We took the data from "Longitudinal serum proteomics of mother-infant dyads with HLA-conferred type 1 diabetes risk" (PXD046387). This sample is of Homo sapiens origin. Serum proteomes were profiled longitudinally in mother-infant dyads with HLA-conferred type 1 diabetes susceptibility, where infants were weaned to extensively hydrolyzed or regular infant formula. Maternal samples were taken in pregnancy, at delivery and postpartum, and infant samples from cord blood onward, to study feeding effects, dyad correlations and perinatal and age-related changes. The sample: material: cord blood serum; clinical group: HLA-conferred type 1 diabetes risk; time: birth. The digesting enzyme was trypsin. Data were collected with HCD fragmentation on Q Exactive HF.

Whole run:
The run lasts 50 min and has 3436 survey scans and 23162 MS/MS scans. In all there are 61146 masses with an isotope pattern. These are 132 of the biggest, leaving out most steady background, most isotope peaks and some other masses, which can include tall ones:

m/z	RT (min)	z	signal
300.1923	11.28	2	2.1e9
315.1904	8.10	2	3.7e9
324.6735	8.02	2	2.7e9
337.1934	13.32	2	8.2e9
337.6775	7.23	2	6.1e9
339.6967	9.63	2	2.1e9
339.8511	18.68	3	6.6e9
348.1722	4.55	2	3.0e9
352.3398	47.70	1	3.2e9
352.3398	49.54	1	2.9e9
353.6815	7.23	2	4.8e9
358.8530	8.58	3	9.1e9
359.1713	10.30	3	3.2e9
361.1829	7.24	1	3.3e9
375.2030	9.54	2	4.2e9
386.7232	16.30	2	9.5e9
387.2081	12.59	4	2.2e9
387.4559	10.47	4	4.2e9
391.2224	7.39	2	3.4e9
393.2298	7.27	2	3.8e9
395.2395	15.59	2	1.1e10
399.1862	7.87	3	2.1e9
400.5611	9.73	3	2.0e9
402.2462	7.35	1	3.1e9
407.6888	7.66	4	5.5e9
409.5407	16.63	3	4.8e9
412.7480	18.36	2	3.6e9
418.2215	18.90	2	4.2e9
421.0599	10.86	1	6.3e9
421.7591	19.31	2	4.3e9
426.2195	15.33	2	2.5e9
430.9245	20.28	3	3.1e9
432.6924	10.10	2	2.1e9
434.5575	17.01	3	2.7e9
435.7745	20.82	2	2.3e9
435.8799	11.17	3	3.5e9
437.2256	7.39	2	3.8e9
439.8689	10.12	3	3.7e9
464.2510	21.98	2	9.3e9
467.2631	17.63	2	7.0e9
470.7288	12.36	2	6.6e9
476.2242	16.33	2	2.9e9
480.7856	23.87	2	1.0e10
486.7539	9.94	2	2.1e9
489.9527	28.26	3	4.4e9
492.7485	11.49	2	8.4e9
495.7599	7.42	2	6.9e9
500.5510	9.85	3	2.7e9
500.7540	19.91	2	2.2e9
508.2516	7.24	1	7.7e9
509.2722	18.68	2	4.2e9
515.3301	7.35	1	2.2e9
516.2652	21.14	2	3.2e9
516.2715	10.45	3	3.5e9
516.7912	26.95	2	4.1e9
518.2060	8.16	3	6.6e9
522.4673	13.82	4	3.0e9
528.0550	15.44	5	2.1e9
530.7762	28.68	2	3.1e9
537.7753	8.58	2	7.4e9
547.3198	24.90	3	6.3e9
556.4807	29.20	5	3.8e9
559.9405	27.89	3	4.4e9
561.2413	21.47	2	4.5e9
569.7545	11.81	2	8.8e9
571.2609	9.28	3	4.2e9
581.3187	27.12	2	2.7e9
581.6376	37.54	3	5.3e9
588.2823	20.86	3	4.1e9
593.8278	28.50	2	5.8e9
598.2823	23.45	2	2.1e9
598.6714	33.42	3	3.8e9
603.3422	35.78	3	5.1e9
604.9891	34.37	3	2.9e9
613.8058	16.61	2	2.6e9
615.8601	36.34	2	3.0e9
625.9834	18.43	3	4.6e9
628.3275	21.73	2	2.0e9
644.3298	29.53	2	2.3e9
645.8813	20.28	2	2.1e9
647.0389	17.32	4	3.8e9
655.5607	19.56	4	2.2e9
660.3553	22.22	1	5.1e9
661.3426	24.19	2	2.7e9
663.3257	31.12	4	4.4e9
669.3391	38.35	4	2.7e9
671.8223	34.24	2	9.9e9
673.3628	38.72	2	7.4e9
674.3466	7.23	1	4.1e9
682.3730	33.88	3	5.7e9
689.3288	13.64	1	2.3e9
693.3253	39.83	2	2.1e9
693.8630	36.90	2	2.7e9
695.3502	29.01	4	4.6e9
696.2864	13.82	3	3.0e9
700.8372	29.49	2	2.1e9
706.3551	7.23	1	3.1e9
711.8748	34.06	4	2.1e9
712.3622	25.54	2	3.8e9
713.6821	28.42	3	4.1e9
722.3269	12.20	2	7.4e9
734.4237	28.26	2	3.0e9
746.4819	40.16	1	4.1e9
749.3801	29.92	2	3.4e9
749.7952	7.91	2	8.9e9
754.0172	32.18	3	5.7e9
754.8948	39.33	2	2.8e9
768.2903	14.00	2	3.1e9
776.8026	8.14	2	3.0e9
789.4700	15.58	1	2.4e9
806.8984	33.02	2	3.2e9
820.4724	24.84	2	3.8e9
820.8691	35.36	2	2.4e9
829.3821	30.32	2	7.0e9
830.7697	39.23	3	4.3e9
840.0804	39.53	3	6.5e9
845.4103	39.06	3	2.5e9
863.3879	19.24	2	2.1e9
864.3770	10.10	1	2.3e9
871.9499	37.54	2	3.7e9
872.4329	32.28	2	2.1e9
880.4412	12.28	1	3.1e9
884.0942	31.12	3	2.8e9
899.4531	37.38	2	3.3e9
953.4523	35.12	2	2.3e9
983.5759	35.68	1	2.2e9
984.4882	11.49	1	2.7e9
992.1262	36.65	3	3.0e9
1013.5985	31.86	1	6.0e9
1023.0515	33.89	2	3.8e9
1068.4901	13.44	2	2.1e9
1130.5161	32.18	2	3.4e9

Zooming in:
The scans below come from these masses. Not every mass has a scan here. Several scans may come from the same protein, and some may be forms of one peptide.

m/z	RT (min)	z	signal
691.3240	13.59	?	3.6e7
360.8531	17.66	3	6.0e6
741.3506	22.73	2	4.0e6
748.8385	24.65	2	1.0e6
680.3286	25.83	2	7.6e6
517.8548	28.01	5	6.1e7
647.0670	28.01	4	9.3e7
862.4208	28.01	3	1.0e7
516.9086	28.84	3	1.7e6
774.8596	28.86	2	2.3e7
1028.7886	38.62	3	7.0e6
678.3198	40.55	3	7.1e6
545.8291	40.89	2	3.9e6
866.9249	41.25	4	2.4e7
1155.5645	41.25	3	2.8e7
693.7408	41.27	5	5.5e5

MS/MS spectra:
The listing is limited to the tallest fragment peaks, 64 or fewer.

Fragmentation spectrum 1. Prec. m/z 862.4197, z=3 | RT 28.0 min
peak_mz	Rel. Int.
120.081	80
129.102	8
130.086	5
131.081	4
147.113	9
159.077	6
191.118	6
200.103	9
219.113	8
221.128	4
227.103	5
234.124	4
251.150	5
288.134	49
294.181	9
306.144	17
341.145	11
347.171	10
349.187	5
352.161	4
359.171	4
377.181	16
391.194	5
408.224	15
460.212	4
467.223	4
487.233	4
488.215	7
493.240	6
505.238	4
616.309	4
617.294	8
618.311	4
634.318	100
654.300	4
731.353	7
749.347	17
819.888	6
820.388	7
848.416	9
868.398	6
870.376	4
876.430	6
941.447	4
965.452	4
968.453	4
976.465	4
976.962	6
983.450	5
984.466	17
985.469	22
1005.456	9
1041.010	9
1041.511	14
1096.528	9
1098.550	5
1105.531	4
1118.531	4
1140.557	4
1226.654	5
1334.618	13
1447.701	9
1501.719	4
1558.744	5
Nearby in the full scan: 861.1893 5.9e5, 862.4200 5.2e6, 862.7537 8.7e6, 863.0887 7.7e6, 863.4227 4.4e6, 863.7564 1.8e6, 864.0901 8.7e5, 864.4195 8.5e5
Fragment ions: y1 = 147.113, y2 = 294.181, y3 = 408.224, y5 = 634.318, y6 = 749.347, y7 = 848.416, y8 = 985.469, y8^2 = 493.240, y9 = 1098.550, y10 = 1226.654, y12 = 1501.719, y13^2 = 819.888, y14^2 = 876.430, y16^2 = 984.466, y17^2 = 1041.010, y19^2 = 1140.557, b2 = 159.077, b3 = 306.144, b4 = 377.181, b5 = 505.238, b17^2 = 976.465, y1-H2O = 129.102, y1-NH3 = 130.086, y3-NH3 = 391.194, y5-H2O = 616.309, y5-NH3 = 617.294, y8-NH3 = 968.453, y18-NH3^2 = 1096.528, b3-H2O = 288.134, b4-H2O = 359.171, b5-H2O = 487.233, b5-NH3 = 488.215, a2 = 131.081, a4 = 349.187, internal FA-CO = 191.118, internal AQ = 200.103, internal FA = 219.113, internal PE = 227.103, internal LH = 251.150, internal PEN = 341.145, internal FAQ = 347.171, internal HVD = 352.161, internal SELH = 467.223, imm. F = 120.081, y13^2 iso1 = 820.388, b17^2 iso1 = 976.962, y17^2 iso1 = 1041.511
First choice: GTFAQLSELHC(cam)DKLHVDPENFK - confident

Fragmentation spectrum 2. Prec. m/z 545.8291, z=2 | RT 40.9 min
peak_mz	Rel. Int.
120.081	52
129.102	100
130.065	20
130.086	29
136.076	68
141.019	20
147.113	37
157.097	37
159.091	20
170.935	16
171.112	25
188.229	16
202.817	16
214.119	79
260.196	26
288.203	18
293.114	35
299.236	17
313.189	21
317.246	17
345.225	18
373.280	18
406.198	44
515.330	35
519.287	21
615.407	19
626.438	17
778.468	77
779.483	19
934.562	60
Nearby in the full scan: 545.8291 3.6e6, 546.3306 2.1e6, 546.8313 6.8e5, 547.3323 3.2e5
Fragment ions: y1 = 147.113, y2 = 260.196, y3 = 373.280, y5 = 615.407, y6 = 778.468, y8 = 934.562, b1 = 157.097, b2 = 214.119, b3 = 313.189, y1-NH3 = 130.086, a1 = 129.102, internal YE = 293.114, internal YEL = 406.198, imm. Y = 136.076
First choice: (carb)-LGVYELLLK - fairly confident

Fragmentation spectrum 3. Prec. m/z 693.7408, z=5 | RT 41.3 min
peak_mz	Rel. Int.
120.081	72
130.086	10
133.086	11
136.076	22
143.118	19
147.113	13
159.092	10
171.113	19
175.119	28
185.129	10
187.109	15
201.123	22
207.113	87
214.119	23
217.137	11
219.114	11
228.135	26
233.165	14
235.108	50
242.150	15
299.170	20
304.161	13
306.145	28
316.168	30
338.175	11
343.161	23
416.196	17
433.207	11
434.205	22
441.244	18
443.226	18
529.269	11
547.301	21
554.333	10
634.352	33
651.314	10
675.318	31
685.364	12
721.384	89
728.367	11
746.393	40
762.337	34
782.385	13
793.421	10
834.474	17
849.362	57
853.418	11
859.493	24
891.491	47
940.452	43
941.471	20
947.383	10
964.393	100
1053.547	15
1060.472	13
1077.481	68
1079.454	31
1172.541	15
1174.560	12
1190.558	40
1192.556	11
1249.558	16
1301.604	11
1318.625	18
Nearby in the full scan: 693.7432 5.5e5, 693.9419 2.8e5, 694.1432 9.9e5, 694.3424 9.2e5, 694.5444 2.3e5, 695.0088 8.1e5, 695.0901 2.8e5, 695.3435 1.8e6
Fragment ions: y1 = 175.119, y2 = 304.161, y3 = 433.207, y5 = 675.318, y6 = 762.337, y7 = 849.362, y8 = 964.393, y9 = 1077.481, y10 = 1190.558, y11 = 1318.625, b2 = 235.108, b3 = 306.145, b5 = 434.205, b8 = 746.393, y8-NH3 = 947.383, y9-NH3 = 1060.472, y10-H2O = 1172.541, y11-NH3 = 1301.604, y11-NH3^2 = 651.314, b5-H2O = 416.196, b6-H2O = 529.269, b8-H2O = 728.367, a2 = 207.113, internal GI-CO = 143.118, internal GI = 171.113, internal AL = 185.129, internal FA = 219.114, internal NI = 228.135, internal IQ = 242.150, internal GIQ = 299.170, internal AML = 316.168, internal IND = 343.161, internal TNIN = 443.226, imm. F = 120.081
First choice: SFAAGIQALGGTNINDAMLMAVQLLDSSNQEER - fairly confident

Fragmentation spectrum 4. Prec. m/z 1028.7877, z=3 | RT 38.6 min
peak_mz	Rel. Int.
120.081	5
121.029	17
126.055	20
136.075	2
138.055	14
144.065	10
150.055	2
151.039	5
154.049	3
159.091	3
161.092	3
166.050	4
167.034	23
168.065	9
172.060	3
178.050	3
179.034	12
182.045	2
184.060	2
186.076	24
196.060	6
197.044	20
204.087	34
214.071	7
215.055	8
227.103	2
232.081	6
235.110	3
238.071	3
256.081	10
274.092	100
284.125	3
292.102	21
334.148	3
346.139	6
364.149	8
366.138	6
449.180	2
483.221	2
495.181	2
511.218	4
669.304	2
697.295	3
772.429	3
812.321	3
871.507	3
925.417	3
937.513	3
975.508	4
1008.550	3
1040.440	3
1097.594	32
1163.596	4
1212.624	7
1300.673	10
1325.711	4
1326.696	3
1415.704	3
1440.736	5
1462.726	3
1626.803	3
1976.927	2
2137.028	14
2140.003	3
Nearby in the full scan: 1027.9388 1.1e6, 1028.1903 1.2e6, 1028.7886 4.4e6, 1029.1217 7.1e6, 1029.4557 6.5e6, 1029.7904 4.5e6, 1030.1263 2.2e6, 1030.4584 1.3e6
Fragment ions: y2 = 161.092, y8 = 772.429, y9 = 871.507, y11 = 1097.594, y12 = 1212.624, y13 = 1325.711, y14 = 1440.736, y15 = 1626.803, b2 = 235.110, b3 = 364.149, b4 = 511.218, b5 = 697.295, b6 = 812.321, b7 = 925.417, b8 = 1040.440, b17 = 1976.927, b3-H2O = 346.139, a4 = 483.221, a5 = 669.304, ox HexNAc fragment = 138.055, ox HexNAc fragment = 144.065, ox HexNAc-2H2O = 168.065, ox HexNAc-H2O = 186.076, ox HexNAc = 204.087, ox NeuAc-H2O = 274.092, ox NeuAc = 292.102, ox HexHexNAc = 366.138, Y0 = 2137.028, internal PE = 227.103, internal FWD = 449.180, imm. F = 120.081, imm. W = 159.091
First choice: FSEFWDLDPEVRPTSAVAA + O-linked sugar of composition HexNAc1Hex1NeuAc2 (+947.323 Da) (site open) - fairly confident

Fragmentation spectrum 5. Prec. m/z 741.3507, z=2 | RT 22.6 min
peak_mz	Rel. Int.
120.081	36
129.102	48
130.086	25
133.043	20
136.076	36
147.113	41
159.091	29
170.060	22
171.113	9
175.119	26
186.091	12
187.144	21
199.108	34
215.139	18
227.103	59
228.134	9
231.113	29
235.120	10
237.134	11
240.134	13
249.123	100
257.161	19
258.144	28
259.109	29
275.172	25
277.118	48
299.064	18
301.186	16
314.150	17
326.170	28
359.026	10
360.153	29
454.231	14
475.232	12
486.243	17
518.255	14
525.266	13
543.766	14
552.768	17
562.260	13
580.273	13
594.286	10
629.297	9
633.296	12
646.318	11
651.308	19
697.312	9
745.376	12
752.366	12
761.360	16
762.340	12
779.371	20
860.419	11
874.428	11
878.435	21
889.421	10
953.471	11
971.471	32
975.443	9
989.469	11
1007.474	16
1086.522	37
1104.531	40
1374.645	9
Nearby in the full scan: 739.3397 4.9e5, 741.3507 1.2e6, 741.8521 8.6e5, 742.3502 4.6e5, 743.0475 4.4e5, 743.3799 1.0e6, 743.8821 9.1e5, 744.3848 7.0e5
Fragment ions: y1 = 147.113, y2 = 275.172, y4 = 580.273, y5 = 651.308, y6 = 779.371, y7 = 878.435, y8 = 1007.474, y9 = 1104.531, y9^2 = 552.768, b2 = 277.118, y1-H2O = 129.102, y1-NH3 = 130.086, y2-H2O = 257.161, y2-NH3 = 258.144, y3-H2O = 475.232, y4-H2O = 562.260, y5-H2O = 633.296, y6-H2O = 761.360, y6-NH3 = 762.340, y7-H2O = 860.419, y9-H2O = 1086.522, y9-H2O^2 = 543.766, y10-H2O^2 = 594.286, b2-H2O = 259.109, b3-H2O = 360.153, a2 = 249.123, internal TP-CO = 171.113, internal TP = 199.108, internal PE = 227.103, internal VQ = 228.134, internal PEV = 326.170, internal PEVQ = 454.231, internal PEVQA = 525.266, imm. F = 120.081, imm. W = 159.091
First choice: EFTPEVQASW(diox)QK - leaning

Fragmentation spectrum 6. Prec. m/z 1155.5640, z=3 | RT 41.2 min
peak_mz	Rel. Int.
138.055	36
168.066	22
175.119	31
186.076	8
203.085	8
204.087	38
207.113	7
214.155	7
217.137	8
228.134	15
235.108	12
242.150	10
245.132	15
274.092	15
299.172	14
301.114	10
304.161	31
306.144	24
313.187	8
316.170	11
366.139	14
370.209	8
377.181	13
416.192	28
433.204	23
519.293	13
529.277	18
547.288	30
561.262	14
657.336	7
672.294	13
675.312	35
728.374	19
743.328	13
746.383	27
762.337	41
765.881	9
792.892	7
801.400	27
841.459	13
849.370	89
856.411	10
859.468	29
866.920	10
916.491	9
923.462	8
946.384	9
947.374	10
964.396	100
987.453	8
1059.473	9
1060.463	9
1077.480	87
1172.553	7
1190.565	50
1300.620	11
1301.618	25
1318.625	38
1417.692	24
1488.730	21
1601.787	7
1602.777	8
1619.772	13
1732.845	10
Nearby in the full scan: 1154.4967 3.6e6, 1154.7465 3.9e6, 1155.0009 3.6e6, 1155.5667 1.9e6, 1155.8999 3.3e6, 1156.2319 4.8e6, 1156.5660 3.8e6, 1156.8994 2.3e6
Same neutral mass as scan 3, at another charge and at about the same time. The peaks in common include that scan's y3, y5, y6, y7, y8, y9, y10 and y11.
Fragment ions: y1 = 175.119, y2 = 304.161, y3 = 433.204, y4 = 561.262, y5 = 675.312, y6 = 762.337, y7 = 849.370, y8 = 964.396, y9 = 1077.480, y10 = 1190.565, y11 = 1318.625, y12 = 1417.692, y13 = 1488.730, y14 = 1619.772, b2 = 235.108, b3 = 306.144, b4 = 377.181, b6 = 547.288, b8 = 746.383, b9 = 859.468, b10 = 916.491, b17 = 1601.787, b18 = 1732.845, y8-H2O = 946.384, y8-NH3 = 947.374, y9-H2O = 1059.473, y9-NH3 = 1060.463, y10-H2O = 1172.553, y11-H2O = 1300.620, b5-H2O = 416.192, b6-H2O = 529.277, b7-H2O = 657.336, b8-H2O = 728.374, b9-H2O = 841.459, a2 = 207.113, a6 = 519.293, internal AM = 203.085, internal IQ-CO = 214.155, internal ML-CO = 217.137, internal NI = 228.134, internal IQ = 242.150, internal ML = 245.132, internal GIQ = 299.172, internal NDA = 301.114, internal IQA = 313.187, internal AML = 316.170, internal AGIQ = 370.209, b17 iso1 = 1602.777
First choice: SFAAGIQALGGTNINDAMLMAVQLLDSSNQEER - confident

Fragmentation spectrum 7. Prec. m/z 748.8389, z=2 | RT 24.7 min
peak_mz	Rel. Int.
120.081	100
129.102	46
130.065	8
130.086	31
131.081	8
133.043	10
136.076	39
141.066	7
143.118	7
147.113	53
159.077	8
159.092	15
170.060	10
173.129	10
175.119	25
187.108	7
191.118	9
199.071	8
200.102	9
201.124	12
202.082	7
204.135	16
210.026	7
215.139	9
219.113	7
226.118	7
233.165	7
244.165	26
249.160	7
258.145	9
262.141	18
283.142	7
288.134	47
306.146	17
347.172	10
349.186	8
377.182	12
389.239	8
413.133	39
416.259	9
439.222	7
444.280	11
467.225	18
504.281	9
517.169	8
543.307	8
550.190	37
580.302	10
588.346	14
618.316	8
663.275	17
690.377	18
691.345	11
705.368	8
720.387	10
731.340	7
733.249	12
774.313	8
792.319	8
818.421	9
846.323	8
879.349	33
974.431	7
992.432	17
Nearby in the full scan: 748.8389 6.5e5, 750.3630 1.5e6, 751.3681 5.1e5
Relative to scan 1, this peptide measures about 1088.57 Da lighter. Shared peaks include scan 1's b2, b3, b4 and y1.
Fragment ions: y1 = 147.113, y2 = 262.141, y3 = 413.133, y4 = 550.190, y5 = 663.275, y6 = 792.319, y7 = 879.349, y8 = 992.432, b2 = 159.077, b3 = 306.146, b4 = 377.182, b6 = 618.316, b7 = 705.368, y1-H2O = 129.102, y1-NH3 = 130.086, y6-H2O = 774.313, y8-H2O = 974.431, b2-H2O = 141.066, b3-H2O = 288.134, a2 = 131.081, a4 = 349.186, internal LS-CO = 173.129, internal FA-CO = 191.118, internal AQ = 200.102, internal LS = 201.124, internal FA = 219.113, internal FAQ = 347.172, internal SELH = 467.225, internal LHC(triox)D = 517.169, imm. F = 120.081
First choice: GTFAQLSELHC(triox)DK - fairly confident

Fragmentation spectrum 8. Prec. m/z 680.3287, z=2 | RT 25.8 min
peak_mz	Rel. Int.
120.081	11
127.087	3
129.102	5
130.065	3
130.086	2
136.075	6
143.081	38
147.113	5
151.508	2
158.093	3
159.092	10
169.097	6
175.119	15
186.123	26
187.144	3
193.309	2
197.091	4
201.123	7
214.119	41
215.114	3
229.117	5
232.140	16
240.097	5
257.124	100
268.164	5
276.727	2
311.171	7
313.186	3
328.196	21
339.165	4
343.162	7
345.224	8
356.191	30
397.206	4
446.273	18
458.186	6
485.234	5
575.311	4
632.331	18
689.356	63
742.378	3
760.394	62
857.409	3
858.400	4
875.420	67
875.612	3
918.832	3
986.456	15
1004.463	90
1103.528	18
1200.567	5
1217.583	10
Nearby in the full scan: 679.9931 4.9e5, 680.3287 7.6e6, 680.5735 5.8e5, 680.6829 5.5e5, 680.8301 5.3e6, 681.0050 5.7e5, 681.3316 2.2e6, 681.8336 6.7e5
Fragment ions: y1 = 175.119, y2 = 232.140, y3 = 345.224, y4 = 446.273, y5 = 575.311, y6 = 632.331, y7 = 689.356, y8 = 760.394, y9 = 875.420, y10 = 1004.463, y11 = 1103.528, y12 = 1217.583, b1 = 143.081, b2 = 257.124, b3 = 356.191, b4 = 485.234, y1-NH3 = 158.093, y2-NH3 = 215.114, y8-H2O = 742.378, y9-H2O = 857.409, y9-NH3 = 858.400, y10-H2O = 986.456, b2-NH3 = 240.097, b3-NH3 = 339.165, a3 = 328.196, internal NV-CO = 186.123, internal VE-CO = 201.123, internal NV = 214.119, internal VE = 229.117, internal NVE = 343.162, internal NVED = 458.186
First choice: (carb)-VNVEDAGGETLGR - leaning

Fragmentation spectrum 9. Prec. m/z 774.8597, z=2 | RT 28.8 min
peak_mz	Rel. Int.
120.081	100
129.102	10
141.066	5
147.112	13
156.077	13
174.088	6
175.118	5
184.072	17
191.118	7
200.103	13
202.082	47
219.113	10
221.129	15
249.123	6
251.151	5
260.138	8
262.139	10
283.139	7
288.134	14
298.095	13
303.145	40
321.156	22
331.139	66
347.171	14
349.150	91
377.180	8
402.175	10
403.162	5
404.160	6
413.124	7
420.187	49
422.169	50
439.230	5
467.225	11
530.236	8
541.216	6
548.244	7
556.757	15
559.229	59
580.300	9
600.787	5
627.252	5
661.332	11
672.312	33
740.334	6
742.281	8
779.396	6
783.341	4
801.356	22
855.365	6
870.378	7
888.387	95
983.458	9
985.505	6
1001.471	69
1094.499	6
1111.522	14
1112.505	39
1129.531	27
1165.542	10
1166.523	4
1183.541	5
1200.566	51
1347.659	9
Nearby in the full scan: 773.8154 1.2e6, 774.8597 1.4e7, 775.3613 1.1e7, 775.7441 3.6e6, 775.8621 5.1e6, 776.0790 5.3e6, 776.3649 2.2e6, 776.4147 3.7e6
Fragment ions: y1 = 147.112, y2 = 262.139, y3 = 422.169, y4 = 559.229, y5 = 672.312, y6 = 801.356, y7 = 888.387, y8 = 1001.471, y9 = 1129.531, y10 = 1200.566, y10^2 = 600.787, b2 = 202.082, b3 = 349.150, b4 = 420.187, b5 = 548.244, b6 = 661.332, y1-H2O = 129.102, y3-H2O = 404.160, y4-H2O = 541.216, y6-H2O = 783.341, y7-H2O = 870.378, y8-H2O = 983.458, y9-H2O = 1111.522, y9-NH3 = 1112.505, y9-NH3^2 = 556.757, y10-NH3 = 1183.541, b2-H2O = 184.072, b3-H2O = 331.139, b4-H2O = 402.175, b5-H2O = 530.236, a2 = 174.088, a3 = 321.156, internal FA-CO = 191.118, internal AQ = 200.103, internal FA = 219.113, internal TF-CO = 221.129, internal TF = 249.123, internal LH = 251.151, internal HC(cam) = 298.095, internal FAQ = 347.171, internal HC(cam)D = 413.124, internal SELH = 467.225, imm. F = 120.081
First choice: (carb)-GTFAQLSELHC(cam)DK - fairly confident

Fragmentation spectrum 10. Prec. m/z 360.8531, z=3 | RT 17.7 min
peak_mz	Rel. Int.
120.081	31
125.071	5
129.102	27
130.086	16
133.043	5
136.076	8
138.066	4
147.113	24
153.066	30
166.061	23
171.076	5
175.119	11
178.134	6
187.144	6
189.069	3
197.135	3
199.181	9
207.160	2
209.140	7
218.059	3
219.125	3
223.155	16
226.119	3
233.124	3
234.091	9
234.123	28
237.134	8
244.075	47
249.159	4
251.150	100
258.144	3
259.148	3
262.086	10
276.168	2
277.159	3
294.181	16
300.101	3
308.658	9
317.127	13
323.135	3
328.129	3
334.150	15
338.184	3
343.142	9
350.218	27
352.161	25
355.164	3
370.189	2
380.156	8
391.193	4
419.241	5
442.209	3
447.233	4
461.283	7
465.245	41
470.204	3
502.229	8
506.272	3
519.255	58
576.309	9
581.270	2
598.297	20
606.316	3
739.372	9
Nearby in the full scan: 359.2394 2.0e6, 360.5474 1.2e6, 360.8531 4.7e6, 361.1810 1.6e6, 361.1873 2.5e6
Fragment ions: y1 = 147.113, y2 = 294.181, y4 = 519.255, y5^2 = 308.658, b2 = 251.150, b3 = 350.218, b4 = 465.245, b4^2 = 233.124, y1-H2O = 129.102, y1-NH3 = 130.086, y2-H2O = 276.168, y3-NH3 = 391.193, y4-NH3 = 502.229, y5-H2O = 598.297, b4-H2O = 447.233, a2 = 223.155, internal HV-CO = 209.140, internal HV = 237.134, internal PE(-h2o)N = 323.135, internal HVD = 352.161, internal PE(-h2o)NF = 470.204, imm. F = 120.081
First choice: LHVDPE(-h2o)NFK - fairly confident

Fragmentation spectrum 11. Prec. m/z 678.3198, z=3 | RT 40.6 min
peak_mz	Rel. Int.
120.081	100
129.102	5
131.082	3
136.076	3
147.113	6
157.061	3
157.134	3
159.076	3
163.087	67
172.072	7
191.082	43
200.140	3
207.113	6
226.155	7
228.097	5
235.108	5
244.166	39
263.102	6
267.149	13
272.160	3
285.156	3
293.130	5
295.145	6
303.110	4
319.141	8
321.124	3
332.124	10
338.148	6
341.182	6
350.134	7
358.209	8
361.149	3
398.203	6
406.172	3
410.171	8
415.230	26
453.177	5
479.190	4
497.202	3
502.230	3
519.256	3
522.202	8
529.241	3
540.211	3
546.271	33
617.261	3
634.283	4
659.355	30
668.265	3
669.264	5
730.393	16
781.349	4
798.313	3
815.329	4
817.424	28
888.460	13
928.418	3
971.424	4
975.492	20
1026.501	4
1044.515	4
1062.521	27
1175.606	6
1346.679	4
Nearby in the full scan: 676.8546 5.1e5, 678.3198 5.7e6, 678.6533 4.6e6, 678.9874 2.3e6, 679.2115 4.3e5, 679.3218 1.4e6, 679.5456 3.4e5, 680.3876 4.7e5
Fragment ions: y1 = 147.113, y2 = 244.166, y3 = 358.209, y4 = 415.230, y5 = 546.271, y6 = 659.355, y7 = 730.393, y8 = 817.424, y9 = 888.460, y10 = 975.492, y11 = 1062.521, y12 = 1175.606, y14 = 1346.679, b1 = 191.082, b2 = 338.148, b3 = 453.177, b4 = 540.211, b8 = 971.424, y1-H2O = 129.102, y2-H2O = 226.155, y3-NH3 = 341.182, y4-NH3 = 398.203, y5-NH3 = 529.241, y11-H2O = 1044.515, b4-H2O = 522.202, b5-H2O = 669.264, a1 = 163.087, internal SA-CO = 131.082, internal SA = 159.076, internal GN = 172.072, internal SF-CO = 207.113, internal SF = 235.108, internal FD = 263.102, internal SAI = 272.160, internal GNL = 285.156, internal MGN = 303.110, internal FGN = 319.141, internal FDS-H2O = 332.124, internal FDS = 350.134, internal SFGN = 406.172, internal FDSF = 497.202, imm. F = 120.081
First choice: (carb)-FFDSFGNLSSASAIMGNPK - fairly confident

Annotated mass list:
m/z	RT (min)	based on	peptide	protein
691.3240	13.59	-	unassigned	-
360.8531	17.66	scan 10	LHVDPE(-h2o)NFK	HBG2 (or a close relative)
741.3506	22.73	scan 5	EFTPEVQASW(diox)QK (uncertain)	HBG2 (or a close relative), if the peptide is right
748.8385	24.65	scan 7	GTFAQLSELHC(triox)DK	HBG2 (or a close relative)
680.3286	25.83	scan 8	(carb)-VNVEDAGGETLGR (uncertain)	HBG2 (or a close relative), if the peptide is right
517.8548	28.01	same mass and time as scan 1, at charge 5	GTFAQLSELHC(cam)DKLHVDPENFK	HBG2 (or a close relative)
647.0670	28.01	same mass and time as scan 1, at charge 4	GTFAQLSELHC(cam)DKLHVDPENFK	HBG2 (or a close relative)
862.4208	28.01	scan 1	GTFAQLSELHC(cam)DKLHVDPENFK	HBG2 (or a close relative)
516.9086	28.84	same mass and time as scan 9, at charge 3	(carb)-GTFAQLSELHC(cam)DK	HBG2 (or a close relative)
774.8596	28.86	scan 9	(carb)-GTFAQLSELHC(cam)DK	HBG2 (or a close relative)
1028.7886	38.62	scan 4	FSEFWDLDPEVRPTSAVAA and O-linked sugar of composition HexNAc1Hex1NeuAc2 (+947.323 Da), position not fixed by the fragments	APOC3
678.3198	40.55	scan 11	(carb)-FFDSFGNLSSASAIMGNPK	HBG2 (or a close relative)
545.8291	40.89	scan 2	(carb)-LGVYELLLK	ITIH4
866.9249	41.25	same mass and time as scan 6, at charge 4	SFAAGIQALGGTNINDAMLMAVQLLDSSNQEER	ITIH4
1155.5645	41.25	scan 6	SFAAGIQALGGTNINDAMLMAVQLLDSSNQEER	ITIH4
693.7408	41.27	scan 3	SFAAGIQALGGTNINDAMLMAVQLLDSSNQEER	ITIH4

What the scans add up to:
- Scans 1, 7, 9, 10 and 11: 4 peptides of Hemoglobin subunit gamma-2 (HBG2, P69892). These scans cover residues 42-60 and 84-105 of its 147 residues. Each could also come from a close relative. Scans 5 and 8 may belong here too.
- Scans 2, 3 and 6: 2 peptides of Inter-alpha-trypsin inhibitor heavy chain H4 (ITIH4, Q14624). These scans cover residues 154-162 and 339-371 of its 930 residues.